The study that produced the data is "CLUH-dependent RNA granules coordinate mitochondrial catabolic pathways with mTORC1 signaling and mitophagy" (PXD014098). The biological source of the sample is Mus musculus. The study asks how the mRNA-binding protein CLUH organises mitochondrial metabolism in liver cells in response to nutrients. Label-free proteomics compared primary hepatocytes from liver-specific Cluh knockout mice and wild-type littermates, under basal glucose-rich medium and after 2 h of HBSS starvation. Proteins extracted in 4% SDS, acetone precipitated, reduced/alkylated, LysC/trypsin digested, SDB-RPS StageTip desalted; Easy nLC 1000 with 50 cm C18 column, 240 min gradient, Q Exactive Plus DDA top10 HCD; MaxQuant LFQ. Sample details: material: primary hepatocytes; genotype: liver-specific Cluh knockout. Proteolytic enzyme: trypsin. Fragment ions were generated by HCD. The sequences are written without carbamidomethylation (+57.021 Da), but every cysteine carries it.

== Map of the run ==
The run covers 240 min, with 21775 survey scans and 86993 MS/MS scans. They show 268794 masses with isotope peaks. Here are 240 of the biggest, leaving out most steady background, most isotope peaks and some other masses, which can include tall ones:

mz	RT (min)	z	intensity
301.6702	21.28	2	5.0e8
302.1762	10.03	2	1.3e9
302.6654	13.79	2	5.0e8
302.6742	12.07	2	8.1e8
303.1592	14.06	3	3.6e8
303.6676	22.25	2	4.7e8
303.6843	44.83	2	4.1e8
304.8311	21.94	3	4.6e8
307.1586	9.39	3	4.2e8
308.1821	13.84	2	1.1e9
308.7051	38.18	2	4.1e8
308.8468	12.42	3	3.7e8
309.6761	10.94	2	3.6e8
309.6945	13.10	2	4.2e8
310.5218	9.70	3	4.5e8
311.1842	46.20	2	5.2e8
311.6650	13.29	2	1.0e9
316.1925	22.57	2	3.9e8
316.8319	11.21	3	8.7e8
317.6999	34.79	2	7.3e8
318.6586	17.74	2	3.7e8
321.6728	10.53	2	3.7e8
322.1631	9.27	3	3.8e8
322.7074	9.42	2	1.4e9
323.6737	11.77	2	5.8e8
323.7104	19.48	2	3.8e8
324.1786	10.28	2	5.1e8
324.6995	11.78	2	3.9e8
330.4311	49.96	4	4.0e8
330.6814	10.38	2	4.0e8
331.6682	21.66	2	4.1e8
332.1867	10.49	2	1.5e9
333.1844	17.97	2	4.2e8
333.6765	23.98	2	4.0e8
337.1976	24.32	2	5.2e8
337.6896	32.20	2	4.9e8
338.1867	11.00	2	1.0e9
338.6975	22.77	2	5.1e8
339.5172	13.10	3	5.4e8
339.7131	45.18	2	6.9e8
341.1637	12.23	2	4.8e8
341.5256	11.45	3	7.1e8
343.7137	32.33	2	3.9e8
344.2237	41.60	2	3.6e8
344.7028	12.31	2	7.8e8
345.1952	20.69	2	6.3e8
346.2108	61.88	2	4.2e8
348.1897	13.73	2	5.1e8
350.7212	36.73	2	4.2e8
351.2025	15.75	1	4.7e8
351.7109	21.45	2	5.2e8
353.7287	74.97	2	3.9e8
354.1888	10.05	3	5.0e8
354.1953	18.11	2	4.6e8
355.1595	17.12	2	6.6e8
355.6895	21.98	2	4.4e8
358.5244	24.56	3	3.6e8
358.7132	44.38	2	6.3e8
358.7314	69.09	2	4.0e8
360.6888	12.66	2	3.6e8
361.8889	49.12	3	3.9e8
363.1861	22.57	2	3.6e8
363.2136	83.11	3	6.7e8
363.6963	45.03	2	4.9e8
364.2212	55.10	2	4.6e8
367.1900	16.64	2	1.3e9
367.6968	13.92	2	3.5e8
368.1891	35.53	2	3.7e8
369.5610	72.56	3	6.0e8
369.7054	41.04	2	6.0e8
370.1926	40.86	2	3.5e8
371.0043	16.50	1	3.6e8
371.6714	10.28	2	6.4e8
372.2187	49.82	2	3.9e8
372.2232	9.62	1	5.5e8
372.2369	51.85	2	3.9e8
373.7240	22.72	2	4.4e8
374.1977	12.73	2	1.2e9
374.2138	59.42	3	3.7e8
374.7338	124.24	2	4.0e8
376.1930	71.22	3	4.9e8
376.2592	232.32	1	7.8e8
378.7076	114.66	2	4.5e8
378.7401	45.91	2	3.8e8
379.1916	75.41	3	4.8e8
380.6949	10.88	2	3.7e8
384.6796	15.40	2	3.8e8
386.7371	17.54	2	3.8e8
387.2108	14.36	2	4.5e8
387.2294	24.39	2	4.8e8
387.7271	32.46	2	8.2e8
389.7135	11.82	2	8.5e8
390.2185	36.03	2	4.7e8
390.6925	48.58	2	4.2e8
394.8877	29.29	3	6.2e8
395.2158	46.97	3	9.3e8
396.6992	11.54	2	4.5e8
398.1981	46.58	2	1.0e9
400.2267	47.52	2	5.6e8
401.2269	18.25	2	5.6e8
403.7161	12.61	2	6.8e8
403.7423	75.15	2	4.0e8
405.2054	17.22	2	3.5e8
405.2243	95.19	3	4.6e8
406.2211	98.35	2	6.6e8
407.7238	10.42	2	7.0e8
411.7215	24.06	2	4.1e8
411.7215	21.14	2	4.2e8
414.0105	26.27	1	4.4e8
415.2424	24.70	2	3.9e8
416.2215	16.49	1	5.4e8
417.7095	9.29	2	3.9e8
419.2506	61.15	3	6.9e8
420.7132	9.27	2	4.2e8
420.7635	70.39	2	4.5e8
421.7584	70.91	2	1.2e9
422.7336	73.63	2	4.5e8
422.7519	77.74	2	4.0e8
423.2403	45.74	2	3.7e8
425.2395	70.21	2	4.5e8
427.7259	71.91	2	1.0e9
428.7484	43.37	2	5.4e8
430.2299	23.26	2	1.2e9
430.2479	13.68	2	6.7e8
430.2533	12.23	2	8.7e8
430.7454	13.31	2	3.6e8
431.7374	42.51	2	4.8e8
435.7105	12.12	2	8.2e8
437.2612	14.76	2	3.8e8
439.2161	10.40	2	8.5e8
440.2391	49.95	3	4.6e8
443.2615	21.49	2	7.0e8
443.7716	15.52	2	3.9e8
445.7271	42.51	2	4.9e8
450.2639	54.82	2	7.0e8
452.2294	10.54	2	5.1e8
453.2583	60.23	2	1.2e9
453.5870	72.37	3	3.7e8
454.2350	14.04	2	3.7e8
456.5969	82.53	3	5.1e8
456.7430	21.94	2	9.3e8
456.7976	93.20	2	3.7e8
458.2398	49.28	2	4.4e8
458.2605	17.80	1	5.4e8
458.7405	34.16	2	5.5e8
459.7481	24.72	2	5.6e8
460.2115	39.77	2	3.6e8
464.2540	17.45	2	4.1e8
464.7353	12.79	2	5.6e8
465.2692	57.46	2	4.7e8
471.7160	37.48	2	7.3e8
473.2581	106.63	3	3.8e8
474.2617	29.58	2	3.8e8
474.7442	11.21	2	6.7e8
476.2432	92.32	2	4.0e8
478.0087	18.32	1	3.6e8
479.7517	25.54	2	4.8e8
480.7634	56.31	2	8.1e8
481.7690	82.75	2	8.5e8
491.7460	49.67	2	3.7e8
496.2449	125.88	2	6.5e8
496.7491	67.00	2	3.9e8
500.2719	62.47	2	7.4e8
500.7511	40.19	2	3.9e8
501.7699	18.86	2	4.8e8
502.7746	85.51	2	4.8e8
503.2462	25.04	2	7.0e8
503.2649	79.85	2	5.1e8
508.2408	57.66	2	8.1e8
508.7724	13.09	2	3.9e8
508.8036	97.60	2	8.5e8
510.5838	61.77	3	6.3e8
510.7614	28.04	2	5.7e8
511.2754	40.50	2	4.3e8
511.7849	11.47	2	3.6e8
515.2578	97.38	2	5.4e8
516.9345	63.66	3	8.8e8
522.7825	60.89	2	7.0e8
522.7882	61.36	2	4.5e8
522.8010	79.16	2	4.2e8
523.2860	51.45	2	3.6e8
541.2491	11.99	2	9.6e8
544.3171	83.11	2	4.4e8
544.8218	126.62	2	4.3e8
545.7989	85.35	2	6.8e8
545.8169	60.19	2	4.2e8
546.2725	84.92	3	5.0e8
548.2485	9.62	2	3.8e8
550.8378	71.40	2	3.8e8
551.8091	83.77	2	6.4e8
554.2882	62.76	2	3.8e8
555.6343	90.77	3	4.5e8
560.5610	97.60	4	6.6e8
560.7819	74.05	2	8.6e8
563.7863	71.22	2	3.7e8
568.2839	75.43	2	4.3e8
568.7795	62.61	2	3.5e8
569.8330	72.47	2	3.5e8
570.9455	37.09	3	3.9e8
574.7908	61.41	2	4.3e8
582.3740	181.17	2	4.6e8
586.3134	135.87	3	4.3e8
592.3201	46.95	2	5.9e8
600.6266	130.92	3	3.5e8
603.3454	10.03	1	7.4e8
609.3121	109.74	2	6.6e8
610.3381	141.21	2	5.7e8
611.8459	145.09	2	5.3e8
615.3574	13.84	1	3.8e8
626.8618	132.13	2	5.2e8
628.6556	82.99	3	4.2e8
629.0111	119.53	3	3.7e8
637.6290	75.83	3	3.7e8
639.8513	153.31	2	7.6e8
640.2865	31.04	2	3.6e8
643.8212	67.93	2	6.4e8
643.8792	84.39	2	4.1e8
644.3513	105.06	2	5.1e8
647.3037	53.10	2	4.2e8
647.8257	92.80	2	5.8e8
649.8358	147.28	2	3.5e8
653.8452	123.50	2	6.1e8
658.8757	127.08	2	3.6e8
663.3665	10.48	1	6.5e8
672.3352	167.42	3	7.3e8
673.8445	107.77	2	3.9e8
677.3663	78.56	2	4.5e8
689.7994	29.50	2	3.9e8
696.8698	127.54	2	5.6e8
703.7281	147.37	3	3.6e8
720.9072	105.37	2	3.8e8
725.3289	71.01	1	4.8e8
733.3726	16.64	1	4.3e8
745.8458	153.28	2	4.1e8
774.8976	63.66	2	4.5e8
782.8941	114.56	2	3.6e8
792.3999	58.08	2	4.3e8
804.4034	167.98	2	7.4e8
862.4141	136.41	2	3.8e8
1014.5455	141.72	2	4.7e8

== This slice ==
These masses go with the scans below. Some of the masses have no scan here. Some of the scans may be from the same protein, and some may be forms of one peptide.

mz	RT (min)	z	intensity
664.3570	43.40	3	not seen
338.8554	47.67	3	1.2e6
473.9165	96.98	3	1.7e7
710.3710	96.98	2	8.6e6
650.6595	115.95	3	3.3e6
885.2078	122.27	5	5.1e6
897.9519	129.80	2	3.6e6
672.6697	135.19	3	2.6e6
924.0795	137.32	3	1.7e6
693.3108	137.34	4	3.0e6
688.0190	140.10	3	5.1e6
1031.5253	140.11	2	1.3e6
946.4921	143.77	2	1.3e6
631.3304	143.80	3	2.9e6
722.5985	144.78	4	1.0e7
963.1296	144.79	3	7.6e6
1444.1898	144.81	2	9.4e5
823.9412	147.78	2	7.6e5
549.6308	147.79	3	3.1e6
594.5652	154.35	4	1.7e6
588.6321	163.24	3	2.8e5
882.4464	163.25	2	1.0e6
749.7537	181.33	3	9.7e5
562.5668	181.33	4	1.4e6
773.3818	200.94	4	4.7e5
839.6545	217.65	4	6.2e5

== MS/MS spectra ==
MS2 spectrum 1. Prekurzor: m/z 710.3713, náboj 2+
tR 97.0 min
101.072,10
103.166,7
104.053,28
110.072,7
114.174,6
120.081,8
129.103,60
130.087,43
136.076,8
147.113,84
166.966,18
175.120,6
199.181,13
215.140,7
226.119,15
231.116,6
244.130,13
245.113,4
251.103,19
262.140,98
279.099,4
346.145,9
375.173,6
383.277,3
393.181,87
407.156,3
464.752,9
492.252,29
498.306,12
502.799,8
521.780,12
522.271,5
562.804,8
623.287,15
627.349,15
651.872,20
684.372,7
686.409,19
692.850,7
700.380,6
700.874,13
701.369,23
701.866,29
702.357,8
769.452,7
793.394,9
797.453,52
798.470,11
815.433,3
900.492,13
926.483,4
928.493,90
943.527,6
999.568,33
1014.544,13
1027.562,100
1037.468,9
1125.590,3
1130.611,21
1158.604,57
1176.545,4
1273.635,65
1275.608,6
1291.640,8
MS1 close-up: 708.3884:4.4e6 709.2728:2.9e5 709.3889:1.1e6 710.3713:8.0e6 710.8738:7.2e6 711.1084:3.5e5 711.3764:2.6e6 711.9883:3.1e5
Marked peaks: y1 = 147.113, y2 = 262.140, y3 = 393.181, y4 = 492.252, y5 = 623.287, y7 = 793.394, y9 = 1037.468, b3 = 383.277, b4 = 498.306, b5 = 627.349, b6 = 684.372, b7 = 797.453, b8 = 928.493, b8^2 = 464.752, b9 = 1027.562, b10 = 1158.604, b11 = 1273.635, y1-H2O = 129.103, y1-NH3 = 130.087, y2-H2O = 244.130, y2-NH3 = 245.113, y3-H2O = 375.173, y10-NH3 = 1176.545, a2 = 199.181, a9 = 999.568, a10 = 1130.611, precursor-H2O^2 = 701.369, precursor-NH3^2 = 701.866, MV internal = 231.116, VMD internal = 346.145, imm. M = 104.053
Top candidate: LIRDEGLMVMDK 0.99
Protein: Aspartyl/asparaginyl beta-hydroxylase (Asph, Q8BSY0)

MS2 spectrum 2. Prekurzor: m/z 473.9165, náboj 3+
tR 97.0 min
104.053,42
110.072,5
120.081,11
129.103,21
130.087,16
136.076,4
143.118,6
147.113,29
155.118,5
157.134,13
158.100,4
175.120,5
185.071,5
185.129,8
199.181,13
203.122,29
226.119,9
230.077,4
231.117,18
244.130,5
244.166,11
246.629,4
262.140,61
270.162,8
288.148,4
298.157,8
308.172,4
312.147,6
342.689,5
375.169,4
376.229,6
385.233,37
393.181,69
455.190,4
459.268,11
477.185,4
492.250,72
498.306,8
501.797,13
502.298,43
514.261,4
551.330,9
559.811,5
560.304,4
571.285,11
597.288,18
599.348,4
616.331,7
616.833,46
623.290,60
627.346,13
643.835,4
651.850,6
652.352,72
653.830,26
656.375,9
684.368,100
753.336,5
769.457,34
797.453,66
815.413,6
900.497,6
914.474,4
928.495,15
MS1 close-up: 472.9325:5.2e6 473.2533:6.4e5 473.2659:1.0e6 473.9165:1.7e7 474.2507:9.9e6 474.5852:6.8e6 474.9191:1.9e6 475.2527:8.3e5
The same neutral mass as scan 1, in a different charge state and at about the same time. Recurring here: that scan's b6, b7, b8, y1, y2, y3, y4 and y5.
Marked peaks: y1 = 147.113, y2 = 262.140, y3 = 393.181, y4 = 492.250, y4^2 = 246.629, y5 = 623.290, y5^2 = 312.147, y10^2 = 597.288, y11^2 = 653.830, b4 = 498.306, b5 = 627.346, b6 = 684.368, b6^2 = 342.689, b7 = 797.453, b8 = 928.495, y1-H2O = 129.103, y1-NH3 = 130.087, y2-H2O = 244.130, y3-H2O = 375.169, a2 = 199.181, a5 = 599.348, a6 = 656.375, a7 = 769.457, a8 = 900.497, MV-CO internal = 203.122, MV internal = 231.117, MVMD internal = 477.185, IRDE internal = 514.261, imm. M = 104.053
Top candidate: LIRDEGLMVMDK 0.99
Protein: Aspartyl/asparaginyl beta-hydroxylase (Asph, Q8BSY0)

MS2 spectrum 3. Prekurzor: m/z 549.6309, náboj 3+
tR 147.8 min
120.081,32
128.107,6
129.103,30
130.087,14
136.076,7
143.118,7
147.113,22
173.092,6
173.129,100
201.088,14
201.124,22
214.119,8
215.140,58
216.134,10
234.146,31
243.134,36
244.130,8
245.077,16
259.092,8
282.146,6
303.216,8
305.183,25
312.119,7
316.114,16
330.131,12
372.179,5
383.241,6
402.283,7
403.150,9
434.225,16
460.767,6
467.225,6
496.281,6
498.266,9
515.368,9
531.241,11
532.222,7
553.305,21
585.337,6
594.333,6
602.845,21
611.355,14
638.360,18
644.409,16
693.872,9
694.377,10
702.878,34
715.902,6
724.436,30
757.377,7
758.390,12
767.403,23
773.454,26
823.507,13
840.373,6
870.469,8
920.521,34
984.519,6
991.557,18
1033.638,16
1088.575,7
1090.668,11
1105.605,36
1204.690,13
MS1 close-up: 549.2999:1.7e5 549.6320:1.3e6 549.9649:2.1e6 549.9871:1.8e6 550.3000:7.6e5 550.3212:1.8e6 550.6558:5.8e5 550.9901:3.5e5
Marked peaks: y1 = 147.113, y2 = 303.216, y3 = 402.283, y4 = 515.368, y5 = 644.409, y6 = 773.454, y7 = 920.521, y7^2 = 460.767, y8 = 991.557, y8^2 = 496.281, y9 = 1105.605, y9^2 = 553.305, y10^2 = 602.845, y11^2 = 638.360, y12^2 = 702.878, y13^2 = 767.403, b2 = 243.134, b3 = 372.179, y1-H2O = 129.103, y1-NH3 = 130.087, y9-NH3 = 1088.575, y10-NH3^2 = 594.333, y12-H2O^2 = 693.872, y13-H2O^2 = 758.390, a2 = 215.140, EA-CO internal = 173.092, EA internal = 201.088, VN internal = 214.119, EE internal = 259.092, EEA-H2O internal = 312.119, EEA internal = 330.131, imm. F = 120.081, y12-H2O^2 13C = 694.377
Top candidate: IEEAVNAFEELVRK 0.99
Protein: Aspartyl/asparaginyl beta-hydroxylase (Asph, Q8BSY0)
Likely interfering peptide: TVSGVNGPLVILDHVK, charge 3, m/z 549.99; its peaks: b2 = 201.124, y3 = 383.241, y4 = 498.266, y5 = 611.355, y6 = 724.436, y7 = 823.507, y9 = 1033.638, y10 = 1090.668

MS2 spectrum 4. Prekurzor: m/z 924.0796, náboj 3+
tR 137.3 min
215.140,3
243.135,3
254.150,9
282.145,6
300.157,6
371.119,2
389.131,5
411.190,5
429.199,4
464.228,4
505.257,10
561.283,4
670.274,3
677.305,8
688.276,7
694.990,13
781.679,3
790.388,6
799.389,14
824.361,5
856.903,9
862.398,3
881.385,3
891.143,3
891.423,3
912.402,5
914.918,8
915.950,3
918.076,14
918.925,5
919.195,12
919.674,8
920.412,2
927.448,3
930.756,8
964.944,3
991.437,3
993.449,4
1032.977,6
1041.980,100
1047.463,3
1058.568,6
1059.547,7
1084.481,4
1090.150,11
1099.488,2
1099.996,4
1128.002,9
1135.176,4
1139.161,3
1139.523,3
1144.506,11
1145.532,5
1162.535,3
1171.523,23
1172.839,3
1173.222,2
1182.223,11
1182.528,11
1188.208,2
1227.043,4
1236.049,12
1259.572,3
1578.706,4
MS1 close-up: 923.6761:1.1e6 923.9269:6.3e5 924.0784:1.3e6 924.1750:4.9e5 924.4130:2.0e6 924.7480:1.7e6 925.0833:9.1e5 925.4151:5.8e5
Marked peaks: y4 = 505.257, y6 = 677.305, y7 = 790.388, y8 = 927.448, y8^2 = 464.228, y13^2 = 799.389, y14^2 = 856.903, y16^2 = 964.944, y17^2 = 993.449, y18^2 = 1041.980, y19^2 = 1099.488, y20^2 = 1128.002, y21^2 = 1171.523, y22^2 = 1236.049, y22^3 = 824.361, b3 = 300.157, b4 = 429.199, b7 = 688.276, b19^2 = 1047.463, y18-H2O^2 = 1032.977, y22-H2O^2 = 1227.043, b3-H2O = 282.145, b4-H2O = 411.190, b7-H2O = 670.274, precursor-H2O^3 = 918.076, IE-CO internal = 215.140, IE internal = 243.135, ESGD internal = 389.131, YFHL internal = 561.283, y19^2 13C = 1099.996
Top candidate: EGIESGDPGTDDGRFYFHLGDAMQR 0.99
Protein: Aspartyl/asparaginyl beta-hydroxylase (Asph, Q8BSY0)

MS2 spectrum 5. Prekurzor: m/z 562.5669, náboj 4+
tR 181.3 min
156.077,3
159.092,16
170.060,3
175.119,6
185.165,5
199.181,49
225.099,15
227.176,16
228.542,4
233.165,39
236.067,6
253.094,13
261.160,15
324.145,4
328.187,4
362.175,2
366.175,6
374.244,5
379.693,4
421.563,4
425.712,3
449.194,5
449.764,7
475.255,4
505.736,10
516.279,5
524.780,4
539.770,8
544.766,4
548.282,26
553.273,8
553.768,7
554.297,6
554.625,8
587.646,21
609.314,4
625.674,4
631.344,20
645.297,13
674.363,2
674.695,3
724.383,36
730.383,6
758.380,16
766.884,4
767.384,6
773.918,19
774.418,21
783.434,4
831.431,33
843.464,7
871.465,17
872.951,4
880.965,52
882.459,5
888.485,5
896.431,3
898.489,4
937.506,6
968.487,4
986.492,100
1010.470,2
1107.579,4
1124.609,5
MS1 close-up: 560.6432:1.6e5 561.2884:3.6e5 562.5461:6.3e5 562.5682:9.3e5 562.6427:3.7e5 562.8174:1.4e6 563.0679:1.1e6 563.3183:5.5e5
Marked peaks: y1 = 175.119, y7^2 = 449.764, y9 = 1124.609, y10^2 = 631.344, y11^2 = 724.383, y12^2 = 773.918, y12^3 = 516.279, y13^2 = 831.431, y13^3 = 554.625, y14^2 = 880.965, y14^3 = 587.646, y15^2 = 937.506, y16^3 = 674.363, b2 = 227.176, b3 = 374.244, y9-NH3^2 = 554.297, a2 = 199.181, IF-CO internal = 233.165, IF internal = 261.160, WH internal = 324.145, IVD internal = 328.187, FIVD internal = 475.255, imm. W = 159.092, y16^3 13C = 674.695, y12^2 13C = 774.418
Top candidate: LIFIVDVWHPELTPQQRR 0.99
Protein: Aspartyl/asparaginyl beta-hydroxylase (Asph, Q8BSY0)

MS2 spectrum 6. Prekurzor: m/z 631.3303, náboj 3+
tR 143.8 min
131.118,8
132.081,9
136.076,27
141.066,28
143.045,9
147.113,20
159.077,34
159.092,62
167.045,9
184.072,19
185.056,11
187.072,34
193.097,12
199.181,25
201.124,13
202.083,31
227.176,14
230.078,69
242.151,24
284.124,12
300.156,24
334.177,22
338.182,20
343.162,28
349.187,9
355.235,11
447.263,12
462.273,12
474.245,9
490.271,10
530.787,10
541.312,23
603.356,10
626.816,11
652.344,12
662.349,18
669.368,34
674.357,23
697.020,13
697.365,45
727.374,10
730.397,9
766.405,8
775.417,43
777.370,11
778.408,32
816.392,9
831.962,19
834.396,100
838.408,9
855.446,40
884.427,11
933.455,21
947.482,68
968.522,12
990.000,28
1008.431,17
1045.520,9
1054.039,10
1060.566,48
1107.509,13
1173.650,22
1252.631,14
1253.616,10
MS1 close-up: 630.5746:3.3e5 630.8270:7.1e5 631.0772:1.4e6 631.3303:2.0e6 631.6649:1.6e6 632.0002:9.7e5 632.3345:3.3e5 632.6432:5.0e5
Marked peaks: y1 = 147.113, y6 = 662.349, y7 = 777.370, y8 = 834.396, y9 = 947.482, y9^2 = 474.245, y10 = 1060.566, y10^2 = 530.787, y11 = 1173.650, y13^2 = 697.365, y15^2 = 775.417, y16^2 = 831.962, b2 = 230.078, b3 = 343.162, y8-H2O = 816.392, y15-H2O^2 = 766.405, a2 = 202.083, SA-H2O internal = 141.066, SA internal = 159.077, LL-CO internal = 199.181, LL internal = 227.176, GYL internal = 334.177, GYLL internal = 447.263, imm. Y = 136.076
Top candidate: NDLGVGYLLLGDNDSAKK 0.99
Protein: Aspartyl/asparaginyl beta-hydroxylase (Asph, Q8BSY0)

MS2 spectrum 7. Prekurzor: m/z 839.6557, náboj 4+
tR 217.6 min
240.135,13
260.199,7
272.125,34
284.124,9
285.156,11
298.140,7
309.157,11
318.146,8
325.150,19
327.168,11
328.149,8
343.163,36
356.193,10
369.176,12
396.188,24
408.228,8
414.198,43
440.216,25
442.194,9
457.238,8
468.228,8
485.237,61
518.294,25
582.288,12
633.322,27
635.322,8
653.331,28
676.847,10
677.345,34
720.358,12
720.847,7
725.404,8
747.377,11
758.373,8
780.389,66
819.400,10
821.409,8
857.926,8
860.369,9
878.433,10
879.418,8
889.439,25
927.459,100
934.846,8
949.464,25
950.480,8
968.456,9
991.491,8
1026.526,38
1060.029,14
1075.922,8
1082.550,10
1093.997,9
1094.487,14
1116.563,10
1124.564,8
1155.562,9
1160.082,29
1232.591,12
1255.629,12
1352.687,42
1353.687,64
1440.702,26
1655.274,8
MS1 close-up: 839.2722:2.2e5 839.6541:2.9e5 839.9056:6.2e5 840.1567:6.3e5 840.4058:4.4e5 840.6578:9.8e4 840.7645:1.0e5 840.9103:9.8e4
Marked peaks: none
Top candidate: unknown

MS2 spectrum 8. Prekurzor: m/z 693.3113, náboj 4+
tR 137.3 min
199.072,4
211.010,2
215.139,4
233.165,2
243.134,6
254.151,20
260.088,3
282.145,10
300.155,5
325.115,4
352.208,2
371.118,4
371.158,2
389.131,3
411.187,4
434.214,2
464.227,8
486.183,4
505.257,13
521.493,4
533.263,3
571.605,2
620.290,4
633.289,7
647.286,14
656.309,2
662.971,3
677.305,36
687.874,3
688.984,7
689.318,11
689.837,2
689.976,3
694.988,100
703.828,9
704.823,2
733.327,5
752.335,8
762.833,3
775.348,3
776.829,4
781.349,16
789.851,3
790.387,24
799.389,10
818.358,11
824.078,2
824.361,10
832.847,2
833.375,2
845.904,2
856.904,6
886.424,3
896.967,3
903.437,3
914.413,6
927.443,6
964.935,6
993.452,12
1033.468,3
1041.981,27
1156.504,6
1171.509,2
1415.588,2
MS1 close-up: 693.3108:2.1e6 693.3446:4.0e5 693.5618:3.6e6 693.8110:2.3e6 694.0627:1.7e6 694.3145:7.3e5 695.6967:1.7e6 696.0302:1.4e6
The same neutral mass as scan 4, in a different charge state and at about the same time. The peaks in common include that scan's y8^2, y13^2, y14^2, y16^2, y17^2, y18^2, y21^2 and y22^3.
Marked peaks: y3 = 434.214, y4 = 505.257, y5 = 620.290, y6 = 677.305, y7 = 790.387, y8 = 927.443, y8^2 = 464.227, y13^2 = 799.389, y13^3 = 533.263, y14^2 = 856.904, y14^3 = 571.605, y15^2 = 914.413, y16^2 = 964.935, y17^2 = 993.452, y18^2 = 1041.981, y18^3 = 694.988, y19^3 = 733.327, y20^3 = 752.335, y21^2 = 1171.509, y21^3 = 781.349, y22^3 = 824.361, b3 = 300.155, y18-NH3^2 = 1033.468, b3-H2O = 282.145, b4-H2O = 411.187, IE-CO internal = 215.139, IE internal = 243.134, SGD internal = 260.088, DPGT internal = 371.158, ESGD internal = 389.131, PGTDD internal = 486.183
Top candidate: EGIESGDPGTDDGRFYFHLGDAMQR 0.99
Protein: Aspartyl/asparaginyl beta-hydroxylase (Asph, Q8BSY0)

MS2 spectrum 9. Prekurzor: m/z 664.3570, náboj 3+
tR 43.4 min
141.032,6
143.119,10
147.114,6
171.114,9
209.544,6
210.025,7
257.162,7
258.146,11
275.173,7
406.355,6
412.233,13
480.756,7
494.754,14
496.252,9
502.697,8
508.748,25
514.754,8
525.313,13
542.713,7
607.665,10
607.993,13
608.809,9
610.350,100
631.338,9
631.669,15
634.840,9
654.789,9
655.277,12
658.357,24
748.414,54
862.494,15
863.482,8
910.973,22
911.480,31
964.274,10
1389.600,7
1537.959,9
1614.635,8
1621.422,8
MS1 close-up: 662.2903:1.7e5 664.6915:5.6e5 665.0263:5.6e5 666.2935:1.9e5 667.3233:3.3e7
Marked peaks: y1 = 147.114, y2 = 275.173, y3 = 412.233, y4 = 525.313, y7 = 862.494, y13^2 = 748.414, y17^3 = 631.338, b2 = 171.114, b3 = 258.146, b5 = 496.252, b10^2 = 508.748, b12^2 = 608.809, y2-H2O = 257.162, a2 = 143.119, precursor-H2O^3 = 658.357, y17^3 13C = 631.669
Top candidate: VASTHPQSAHISIHIHQK 0.99
Protein: Transmembrane protein 176B (Tmem176b, Q9R1Q6)

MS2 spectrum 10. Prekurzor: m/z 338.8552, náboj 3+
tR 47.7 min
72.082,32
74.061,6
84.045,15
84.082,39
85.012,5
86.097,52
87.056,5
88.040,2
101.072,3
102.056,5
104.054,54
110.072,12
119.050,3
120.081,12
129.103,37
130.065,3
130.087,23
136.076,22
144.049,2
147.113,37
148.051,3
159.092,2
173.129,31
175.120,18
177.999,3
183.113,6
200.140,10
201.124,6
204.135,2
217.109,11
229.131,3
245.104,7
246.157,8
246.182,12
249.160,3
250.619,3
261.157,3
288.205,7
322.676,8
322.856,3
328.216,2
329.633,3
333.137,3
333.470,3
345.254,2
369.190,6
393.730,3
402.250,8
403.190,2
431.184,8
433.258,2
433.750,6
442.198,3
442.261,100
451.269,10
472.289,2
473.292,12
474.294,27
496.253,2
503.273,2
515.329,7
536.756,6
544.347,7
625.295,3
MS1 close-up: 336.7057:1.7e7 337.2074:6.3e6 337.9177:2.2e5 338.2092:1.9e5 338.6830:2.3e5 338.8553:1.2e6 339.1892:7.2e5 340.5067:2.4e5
Marked peaks: y1 = 175.120, y2 = 246.157, y4 = 402.250, y5 = 515.329, y7^2 = 393.730, y8^2 = 442.261, b4^2 = 250.619, y2-NH3 = 229.131, y8-H2O^2 = 433.258, y8-NH3^2 = 433.750, PRD internal = 369.190, imm. V = 72.082, imm. L/I = 86.097, imm. D = 88.040, imm. M = 104.054
Top candidate: MPRDLGVAR 0.99
Protein: Tartrate-resistant acid phosphatase type 5 (Acp5, Q05117)

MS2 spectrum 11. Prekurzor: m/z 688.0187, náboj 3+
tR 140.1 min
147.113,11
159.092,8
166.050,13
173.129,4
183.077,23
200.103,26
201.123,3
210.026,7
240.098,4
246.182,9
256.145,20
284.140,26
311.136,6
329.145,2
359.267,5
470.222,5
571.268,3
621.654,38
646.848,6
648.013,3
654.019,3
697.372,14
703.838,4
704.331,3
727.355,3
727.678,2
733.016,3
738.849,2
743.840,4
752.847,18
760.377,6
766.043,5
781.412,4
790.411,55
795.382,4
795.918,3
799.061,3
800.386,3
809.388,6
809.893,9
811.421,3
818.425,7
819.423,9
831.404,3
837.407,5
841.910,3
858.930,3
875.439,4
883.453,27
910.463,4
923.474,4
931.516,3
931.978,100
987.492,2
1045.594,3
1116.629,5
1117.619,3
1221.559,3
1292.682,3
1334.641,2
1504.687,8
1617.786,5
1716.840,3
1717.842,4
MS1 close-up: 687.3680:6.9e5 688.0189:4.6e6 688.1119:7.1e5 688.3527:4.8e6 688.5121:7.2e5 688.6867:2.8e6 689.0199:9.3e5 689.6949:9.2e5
Marked peaks: y1 = 147.113, y2 = 246.182, y3 = 359.267, y11 = 1292.682, y11^2 = 646.848, y12^2 = 697.372, y13^2 = 790.411, y14^2 = 883.453, y15^2 = 931.978, y15^3 = 621.654, b2 = 200.103, y13-H2O^2 = 781.412, y16-NH3^2 = 987.492, b2-NH3 = 183.077, PW-CO internal = 256.145, PW internal = 284.140, PWW internal = 470.222, PWWT internal = 571.268, imm. W = 159.092
Top candidate: AQPWWTPRETGYTELVK 0.99
Protein: Aspartyl/asparaginyl beta-hydroxylase (Asph, Q8BSY0)

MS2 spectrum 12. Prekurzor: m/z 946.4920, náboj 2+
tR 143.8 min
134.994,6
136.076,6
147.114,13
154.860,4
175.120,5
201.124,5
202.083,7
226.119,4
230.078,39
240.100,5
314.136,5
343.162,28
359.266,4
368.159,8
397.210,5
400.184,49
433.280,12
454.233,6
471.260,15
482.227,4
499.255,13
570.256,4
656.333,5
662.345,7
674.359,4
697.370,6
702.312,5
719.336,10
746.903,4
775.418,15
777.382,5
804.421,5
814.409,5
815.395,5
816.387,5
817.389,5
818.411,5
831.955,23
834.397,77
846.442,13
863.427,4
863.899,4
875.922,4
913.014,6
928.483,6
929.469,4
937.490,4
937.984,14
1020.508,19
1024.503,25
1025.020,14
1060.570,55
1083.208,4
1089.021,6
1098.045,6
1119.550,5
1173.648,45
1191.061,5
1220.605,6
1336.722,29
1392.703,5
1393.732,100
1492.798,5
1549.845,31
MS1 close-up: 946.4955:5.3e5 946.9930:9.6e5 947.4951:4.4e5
Same neutral mass as scan 6, at another charge and at about the same time. Shared peaks include that scan's y6, y7, y8, y10, y11, y13^2, y15^2 and y16^2.
Marked peaks: y1 = 147.114, y4 = 433.280, y6 = 662.345, y7 = 777.382, y8 = 834.397, y10 = 1060.570, y11 = 1173.648, y12 = 1336.722, y13 = 1393.732, y13^2 = 697.370, y14 = 1492.798, y14^2 = 746.903, y15 = 1549.845, y15^2 = 775.418, y16^2 = 831.955, b2 = 230.078, b3 = 343.162, b4 = 400.184, b5 = 499.255, b7 = 719.336, y8-H2O = 816.387, y9-H2O = 929.469, b5-NH3 = 482.227, b7-NH3 = 702.312, b8-H2O = 814.409, b8-NH3 = 815.395, b9-NH3 = 928.483, a2 = 202.083, a5 = 471.260, precursor-H2O^2 = 937.490, precursor-NH3^2 = 937.984, imm. Y = 136.076, y8-H2O 13C = 817.389
Top candidate: NDLGVGYLLLGDNDSAKK 0.99
Protein: Aspartyl/asparaginyl beta-hydroxylase (Asph, Q8BSY0)

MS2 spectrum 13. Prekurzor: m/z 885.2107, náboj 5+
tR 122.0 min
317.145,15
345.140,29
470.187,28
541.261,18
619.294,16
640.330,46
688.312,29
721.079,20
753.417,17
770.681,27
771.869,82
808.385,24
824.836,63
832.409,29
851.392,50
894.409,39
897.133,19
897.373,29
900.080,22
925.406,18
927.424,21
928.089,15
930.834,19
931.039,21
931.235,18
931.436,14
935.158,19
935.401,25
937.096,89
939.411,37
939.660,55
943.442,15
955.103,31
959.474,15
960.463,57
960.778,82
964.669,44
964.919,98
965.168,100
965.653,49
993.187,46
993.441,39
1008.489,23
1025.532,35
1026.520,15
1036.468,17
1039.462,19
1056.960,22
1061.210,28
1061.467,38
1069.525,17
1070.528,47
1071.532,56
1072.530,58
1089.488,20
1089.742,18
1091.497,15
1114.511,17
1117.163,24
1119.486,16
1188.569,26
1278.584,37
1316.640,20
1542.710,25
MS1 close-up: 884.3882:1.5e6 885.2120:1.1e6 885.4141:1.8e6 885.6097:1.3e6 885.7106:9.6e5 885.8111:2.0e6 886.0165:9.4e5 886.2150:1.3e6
Marked peaks: y5 = 619.294, y7 = 832.409, y8 = 960.463, y10 = 1188.569, y12 = 1316.640, b13 = 1542.710, b13^2 = 771.869, b20^3 = 770.681, b21^3 = 808.385, b22^3 = 851.392, b23^3 = 894.409, b24^3 = 937.096, b25^3 = 960.778, b30^3 = 1117.163, b9-H2O = 1072.530, b16-H2O^2 = 927.424, PEGAD internal = 470.187
Top candidate: ERSPSERTFPPEEEAETHAELEEQAPEGADIQNVEDEVK 0.90
Protein: Aspartyl/asparaginyl beta-hydroxylase (Asph, Q8BSY0)

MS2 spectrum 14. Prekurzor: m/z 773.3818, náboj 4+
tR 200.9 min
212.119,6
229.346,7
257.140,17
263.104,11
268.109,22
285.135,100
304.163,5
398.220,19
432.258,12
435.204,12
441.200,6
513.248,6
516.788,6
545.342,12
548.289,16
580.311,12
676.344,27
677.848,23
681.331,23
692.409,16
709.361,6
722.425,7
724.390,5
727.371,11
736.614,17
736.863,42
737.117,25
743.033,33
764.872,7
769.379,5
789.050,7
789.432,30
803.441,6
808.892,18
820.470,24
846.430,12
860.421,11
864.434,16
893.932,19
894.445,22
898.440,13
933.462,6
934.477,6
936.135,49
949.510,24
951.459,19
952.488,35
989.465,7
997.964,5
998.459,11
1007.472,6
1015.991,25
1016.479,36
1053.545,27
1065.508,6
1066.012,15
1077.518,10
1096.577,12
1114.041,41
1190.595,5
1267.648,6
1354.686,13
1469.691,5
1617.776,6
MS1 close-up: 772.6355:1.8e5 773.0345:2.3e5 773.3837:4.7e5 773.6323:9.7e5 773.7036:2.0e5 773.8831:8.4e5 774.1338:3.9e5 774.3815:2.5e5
Marked peaks: y3 = 432.258, y4 = 545.342, y5 = 692.409, y6 = 820.470, y7 = 949.510, y8 = 1096.577, y10 = 1267.648, y11 = 1354.686, y11^2 = 677.848, y12 = 1469.691, y13^2 = 808.892, y15^2 = 893.932, y16^2 = 951.459, y17^2 = 1015.991, y18^2 = 1065.508, y19^2 = 1114.041, y19^3 = 743.033, y23^3 = 898.440, y24^3 = 936.135, y25^4 = 736.614, b2 = 285.135, b3 = 398.220, b4 = 513.248, b6 = 727.371, b7 = 864.434, b12^2 = 681.331, b18^2 = 997.964, y6-NH3 = 803.441, y17-NH3^2 = 1007.472, b6-H2O = 709.361, b7-H2O = 846.430, b18-NH3^2 = 989.465, a2 = 257.140, FD internal = 263.104, PVED internal = 441.200, y25^4 13C = 736.863, y25^4 13C2 = 737.117, b18^2 13C = 998.459, y18^2 13C = 1066.012
Top candidate: FHLDLTHPVEDGIFDSGNFEQFLREK 0.99
Protein: Ribosomal protein eL22-like 1 (Rpl22l1, Q9D7S7)

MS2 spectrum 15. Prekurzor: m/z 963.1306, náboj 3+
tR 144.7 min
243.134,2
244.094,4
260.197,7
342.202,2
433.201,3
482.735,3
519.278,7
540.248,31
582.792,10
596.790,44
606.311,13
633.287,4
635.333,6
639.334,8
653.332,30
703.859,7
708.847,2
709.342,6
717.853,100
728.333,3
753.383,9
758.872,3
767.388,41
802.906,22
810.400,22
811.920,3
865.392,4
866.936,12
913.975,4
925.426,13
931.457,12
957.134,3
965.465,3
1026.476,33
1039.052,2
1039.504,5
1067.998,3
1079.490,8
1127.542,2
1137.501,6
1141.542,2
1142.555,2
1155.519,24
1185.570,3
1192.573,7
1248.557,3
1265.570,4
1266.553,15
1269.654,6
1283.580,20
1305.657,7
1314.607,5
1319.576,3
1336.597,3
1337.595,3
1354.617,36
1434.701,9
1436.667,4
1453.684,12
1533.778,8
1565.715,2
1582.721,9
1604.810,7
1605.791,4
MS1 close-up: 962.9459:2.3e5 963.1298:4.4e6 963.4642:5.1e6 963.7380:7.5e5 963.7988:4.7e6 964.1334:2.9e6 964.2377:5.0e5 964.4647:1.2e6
Marked peaks: y2 = 260.197, y5 = 519.278, y6 = 606.311, y7 = 753.383, y8 = 810.400, y9 = 925.426, y10 = 1026.476, y11 = 1155.519, y12 = 1283.580, y13 = 1354.617, y14 = 1453.684, y15 = 1582.721, b2 = 244.094, b6 = 728.333, b7 = 865.392, b7^2 = 433.201, b8^2 = 482.735, b9 = 1079.490, b9^2 = 540.248, b10 = 1192.573, b10^2 = 596.790, b11 = 1305.657, b11^2 = 653.332, b12 = 1434.701, b12^2 = 717.853, b13 = 1533.778, b13^2 = 767.388, b14 = 1604.810, b14^2 = 802.906, b15^2 = 866.936, b16^2 = 931.457, b18^2 = 1039.504, b19^2 = 1067.998, b20^2 = 1141.542, b24^2 = 1314.607, y11-H2O = 1137.501, y12-H2O = 1265.570, y12-NH3 = 1266.553, y12-H2O^2 = 633.287, y13-H2O = 1336.597, y13-NH3 = 1337.595, y14-NH3 = 1436.667, b12-H2O^2 = 708.847, b12-NH3^2 = 709.342, b13-NH3^2 = 758.872, precursor-H2O^3 = 957.134, LE internal = 243.134, DLL internal = 342.202
Top candidate: NENVDRHVDLLEVAQETDGFSGSDLK 0.99
Protein: Outer mitochondrial transmembrane helix translocase (Atad1, Q9D5T0)

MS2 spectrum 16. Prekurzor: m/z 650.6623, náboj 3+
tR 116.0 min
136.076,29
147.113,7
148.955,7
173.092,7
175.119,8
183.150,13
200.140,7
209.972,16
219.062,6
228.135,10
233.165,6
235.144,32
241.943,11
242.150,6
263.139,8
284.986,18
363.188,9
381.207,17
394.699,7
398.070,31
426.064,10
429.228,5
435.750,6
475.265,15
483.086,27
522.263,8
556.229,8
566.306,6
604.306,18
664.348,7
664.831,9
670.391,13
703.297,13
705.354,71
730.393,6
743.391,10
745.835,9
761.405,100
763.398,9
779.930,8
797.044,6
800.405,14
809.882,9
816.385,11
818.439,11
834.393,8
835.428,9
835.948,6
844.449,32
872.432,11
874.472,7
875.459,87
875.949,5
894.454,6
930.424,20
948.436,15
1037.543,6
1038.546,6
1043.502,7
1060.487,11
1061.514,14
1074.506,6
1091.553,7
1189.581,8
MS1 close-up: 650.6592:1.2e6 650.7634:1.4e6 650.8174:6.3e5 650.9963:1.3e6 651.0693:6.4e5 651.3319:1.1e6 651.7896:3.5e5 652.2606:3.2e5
Marked peaks: y1 = 147.113, y3 = 363.188, y6 = 664.348, y7 = 761.405, y7^2 = 381.207, y15^2 = 875.459, b7 = 834.393, b8 = 948.436, b9 = 1061.514, b10 = 1189.581, y7-H2O = 743.391, y8-NH3 = 872.432, b5-H2O = 556.229, b6-H2O = 703.297, b7-H2O = 816.385, b8-H2O = 930.424, b9-H2O = 1043.502, b9-H2O^2 = 522.263, a2 = 173.092
Top candidate: EAGCRFINLQPSTLTDK 0.99
Protein: Outer mitochondrial transmembrane helix translocase (Atad1, Q9D5T0)

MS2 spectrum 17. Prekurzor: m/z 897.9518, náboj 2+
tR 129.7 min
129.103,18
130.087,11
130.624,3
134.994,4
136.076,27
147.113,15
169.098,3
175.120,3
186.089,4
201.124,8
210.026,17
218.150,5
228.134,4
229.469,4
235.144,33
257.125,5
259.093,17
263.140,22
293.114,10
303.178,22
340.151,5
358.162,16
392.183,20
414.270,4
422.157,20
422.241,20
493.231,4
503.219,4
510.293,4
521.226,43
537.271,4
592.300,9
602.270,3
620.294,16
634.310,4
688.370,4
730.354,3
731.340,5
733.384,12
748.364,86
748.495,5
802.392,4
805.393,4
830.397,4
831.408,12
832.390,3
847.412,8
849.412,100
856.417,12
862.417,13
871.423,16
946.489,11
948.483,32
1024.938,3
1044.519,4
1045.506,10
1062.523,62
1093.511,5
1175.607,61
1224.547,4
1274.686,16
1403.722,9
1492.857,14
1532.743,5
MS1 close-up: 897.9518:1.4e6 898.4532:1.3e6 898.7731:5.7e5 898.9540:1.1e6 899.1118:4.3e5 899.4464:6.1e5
Marked peaks: y1 = 147.113, y2 = 218.150, y4 = 422.241, y5 = 537.271, y7 = 748.364, y8 = 849.412, y9 = 948.483, y10 = 1062.523, y11 = 1175.607, y12 = 1274.686, y13 = 1403.722, b2 = 263.140, b3 = 392.183, b4 = 521.226, b5 = 620.294, b6 = 733.384, b8 = 946.489, y1-H2O = 129.103, y1-NH3 = 130.087, y2-NH3 = 201.124, y7-H2O = 730.354, y7-NH3 = 731.340, y8-H2O = 831.408, y8-NH3 = 832.390, y10-H2O = 1044.519, y10-NH3 = 1045.506, b4-H2O = 503.219, b7-NH3 = 830.397, a2 = 235.144, a4 = 493.231, a5 = 592.300, LN internal = 228.134, EE internal = 259.093, YE internal = 293.114, EEV-H2O internal = 340.151, EEV internal = 358.162, YEE internal = 422.157, imm. Y = 136.076
Top candidate: VYEEVLNVTPNDGFAK 0.99
Protein: Aspartyl/asparaginyl beta-hydroxylase (Asph, Q8BSY0)

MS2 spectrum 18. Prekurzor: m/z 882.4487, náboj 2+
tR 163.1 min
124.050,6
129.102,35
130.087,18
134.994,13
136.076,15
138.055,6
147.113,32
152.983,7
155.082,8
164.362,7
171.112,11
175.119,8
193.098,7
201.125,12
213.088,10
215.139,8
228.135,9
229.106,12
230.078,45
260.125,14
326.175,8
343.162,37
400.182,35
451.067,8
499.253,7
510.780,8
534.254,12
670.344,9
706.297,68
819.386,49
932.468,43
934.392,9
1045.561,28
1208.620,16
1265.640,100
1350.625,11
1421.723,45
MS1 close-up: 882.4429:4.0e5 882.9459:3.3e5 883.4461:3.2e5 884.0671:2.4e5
Against scan 6, the neutral mass is about 128.09 Da lighter. Shared peaks include scan 6's b2, b3 and y1. Moved by the same mass: that scan's y6 to 534.254 (y5 here), y8 to 706.297 (y7 here), y9 to 819.386 (y8 here), y10 to 932.468 (y9 here), y11 to 1045.561 (y10 here).
Marked peaks: y1 = 147.113, y5 = 534.254, y7 = 706.297, y8 = 819.386, y9 = 932.468, y10 = 1045.561, y11 = 1208.620, y12 = 1265.640, y14 = 1421.723, b2 = 230.078, b3 = 343.162, b4 = 400.182, b5 = 499.253, y1-H2O = 129.102, y1-NH3 = 130.087, y2-NH3 = 201.125, LG internal = 171.112, imm. Y = 136.076
Top candidate: NDLGVGYLLLGDNDSAK 0.99
Protein: Aspartyl/asparaginyl beta-hydroxylase (Asph, Q8BSY0)

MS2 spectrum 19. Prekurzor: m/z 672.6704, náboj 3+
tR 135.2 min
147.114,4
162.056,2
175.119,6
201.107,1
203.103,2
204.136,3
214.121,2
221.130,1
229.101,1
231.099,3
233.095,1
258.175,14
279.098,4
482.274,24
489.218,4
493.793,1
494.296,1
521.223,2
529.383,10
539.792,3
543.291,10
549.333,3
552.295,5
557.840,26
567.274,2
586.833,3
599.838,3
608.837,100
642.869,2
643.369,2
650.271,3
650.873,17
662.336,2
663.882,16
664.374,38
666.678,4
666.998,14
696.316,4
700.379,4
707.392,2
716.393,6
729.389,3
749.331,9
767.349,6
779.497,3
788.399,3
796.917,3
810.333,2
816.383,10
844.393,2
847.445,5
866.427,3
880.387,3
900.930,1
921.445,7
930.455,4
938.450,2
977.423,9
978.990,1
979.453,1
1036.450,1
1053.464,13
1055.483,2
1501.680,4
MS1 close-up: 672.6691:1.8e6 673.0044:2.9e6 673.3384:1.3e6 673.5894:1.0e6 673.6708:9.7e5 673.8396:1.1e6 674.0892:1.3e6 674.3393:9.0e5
Marked peaks: y1 = 175.119, y4^2 = 258.175, y8^2 = 482.274, y9^2 = 539.792, y15^2 = 930.455, b5 = 662.336, b7 = 938.450, b8 = 1053.464, b12 = 1501.680, b15^2 = 921.445, y6-NH3 = 700.379, y7-NH3 = 847.445, b8-NH3 = 1036.450, precursor-H2O^3 = 666.678, precursor-NH3^3 = 666.998
Top candidate: RFQETFEDVFSDRALR 0.90
Protein: Tartrate-resistant acid phosphatase type 5 (Acp5, Q05117)

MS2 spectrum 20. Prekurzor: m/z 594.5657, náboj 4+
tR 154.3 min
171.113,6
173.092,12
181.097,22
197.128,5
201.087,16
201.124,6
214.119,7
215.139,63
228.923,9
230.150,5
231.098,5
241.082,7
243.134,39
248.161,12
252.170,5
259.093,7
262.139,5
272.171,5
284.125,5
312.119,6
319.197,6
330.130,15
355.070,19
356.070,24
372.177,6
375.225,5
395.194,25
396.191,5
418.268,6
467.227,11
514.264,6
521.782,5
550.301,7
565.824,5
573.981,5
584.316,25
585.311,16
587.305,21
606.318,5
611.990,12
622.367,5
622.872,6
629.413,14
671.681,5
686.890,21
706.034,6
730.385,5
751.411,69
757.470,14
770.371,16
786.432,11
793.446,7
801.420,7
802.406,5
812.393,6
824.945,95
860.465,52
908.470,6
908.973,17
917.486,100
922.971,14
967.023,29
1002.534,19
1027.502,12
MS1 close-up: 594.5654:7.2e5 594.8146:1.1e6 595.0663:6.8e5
Relative to scan 3, the neutral mass is about 728.36 Da heavier. Shared peaks include that scan's b2 and b3. Moved by the same mass, divided by the ion's charge: that scan's y7^2 to 824.945 (y13^2 here), y8^2 to 860.465 (y14^2 here), y9^2 to 917.486 (y15^2 here), y10^2 to 967.023 (y16^2 here), y11^2 to 1002.534 (y17^2 here).
Marked peaks: y2 = 272.171, y5 = 584.316, y9^2 = 565.824, y10^2 = 622.367, y11^2 = 686.890, y12^2 = 751.411, y13^2 = 824.945, y13^3 = 550.301, y14^2 = 860.465, y14^3 = 573.981, y15^2 = 917.486, y15^3 = 611.990, y16^2 = 967.023, y17^2 = 1002.534, b2 = 243.134, b3 = 372.177, y15-H2O^2 = 908.470, y15-NH3^2 = 908.973, a2 = 215.139, AV internal = 171.113, EA-CO internal = 173.092, EA internal = 201.087, VN internal = 214.119, EE-CO internal = 231.098, EE-H2O internal = 241.082, EE internal = 259.093, EEA-H2O internal = 312.119, EEA internal = 330.130, y10^2 13C = 622.872
Top candidate: IEEAVNAFEELVRKYPQSPR 0.99
Protein: Aspartyl/asparaginyl beta-hydroxylase (Asph, Q8BSY0)

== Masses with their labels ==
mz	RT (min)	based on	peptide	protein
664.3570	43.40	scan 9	VASTHPQSAHISIHIHQK	Tmem176b
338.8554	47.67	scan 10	MPRDLGVAR	Acp5
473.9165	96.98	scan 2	LIRDEGLMVMDK	Asph
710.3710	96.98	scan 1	LIRDEGLMVMDK	Asph
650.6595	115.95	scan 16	EAGCRFINLQPSTLTDK	Atad1
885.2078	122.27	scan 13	ERSPSERTFPPEEEAETHAELEEQAPEGADIQNVEDEVK	Asph
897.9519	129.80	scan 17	VYEEVLNVTPNDGFAK	Asph
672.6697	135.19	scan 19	RFQETFEDVFSDRALR	Acp5
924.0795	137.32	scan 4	EGIESGDPGTDDGRFYFHLGDAMQR	Asph
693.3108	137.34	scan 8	EGIESGDPGTDDGRFYFHLGDAMQR	Asph
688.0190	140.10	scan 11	AQPWWTPRETGYTELVK	Asph
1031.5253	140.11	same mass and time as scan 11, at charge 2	AQPWWTPRETGYTELVK	Asph
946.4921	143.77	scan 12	NDLGVGYLLLGDNDSAKK	Asph
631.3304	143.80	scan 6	NDLGVGYLLLGDNDSAKK	Asph
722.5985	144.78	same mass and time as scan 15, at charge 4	NENVDRHVDLLEVAQETDGFSGSDLK	Atad1
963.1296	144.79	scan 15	NENVDRHVDLLEVAQETDGFSGSDLK	Atad1
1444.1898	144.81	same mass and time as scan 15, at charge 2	NENVDRHVDLLEVAQETDGFSGSDLK	Atad1
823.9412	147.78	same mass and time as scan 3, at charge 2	IEEAVNAFEELVRK	Asph
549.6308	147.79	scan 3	IEEAVNAFEELVRK	Asph
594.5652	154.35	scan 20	IEEAVNAFEELVRKYPQSPR	Asph
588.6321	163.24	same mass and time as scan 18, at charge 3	NDLGVGYLLLGDNDSAK	Asph
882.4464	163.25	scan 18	NDLGVGYLLLGDNDSAK	Asph
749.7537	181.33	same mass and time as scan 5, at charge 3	LIFIVDVWHPELTPQQRR	Asph
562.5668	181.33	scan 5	LIFIVDVWHPELTPQQRR	Asph
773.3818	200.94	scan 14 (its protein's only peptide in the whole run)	FHLDLTHPVEDGIFDSGNFEQFLREK	Rpl22l1 (rests on one peptide)
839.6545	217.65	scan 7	unassigned	-

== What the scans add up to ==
- Scans 1, 2, 3, 4, 5, 6, 8, 11, 12, 13, 17, 18 and 20: 10 peptides of Aspartyl/asparaginyl beta-hydroxylase (Asph, Q8BSY0). These scans cover residues 120-158, 340-359, 441-474, 496-520, 555-571, 579-590 and 719-736 of its 741 residues.
- Scans 10 and 19: 2 peptides of Tartrate-resistant acid phosphatase type 5 (Acp5, Q05117). These scans cover residues 87-102 and 176-184 of its 327 residues.
- Scans 15 and 16: 2 peptides of Outer mitochondrial transmembrane helix translocase (Atad1, Q9D5T0). These scans cover residues 149-165 and 275-300 of its 361 residues.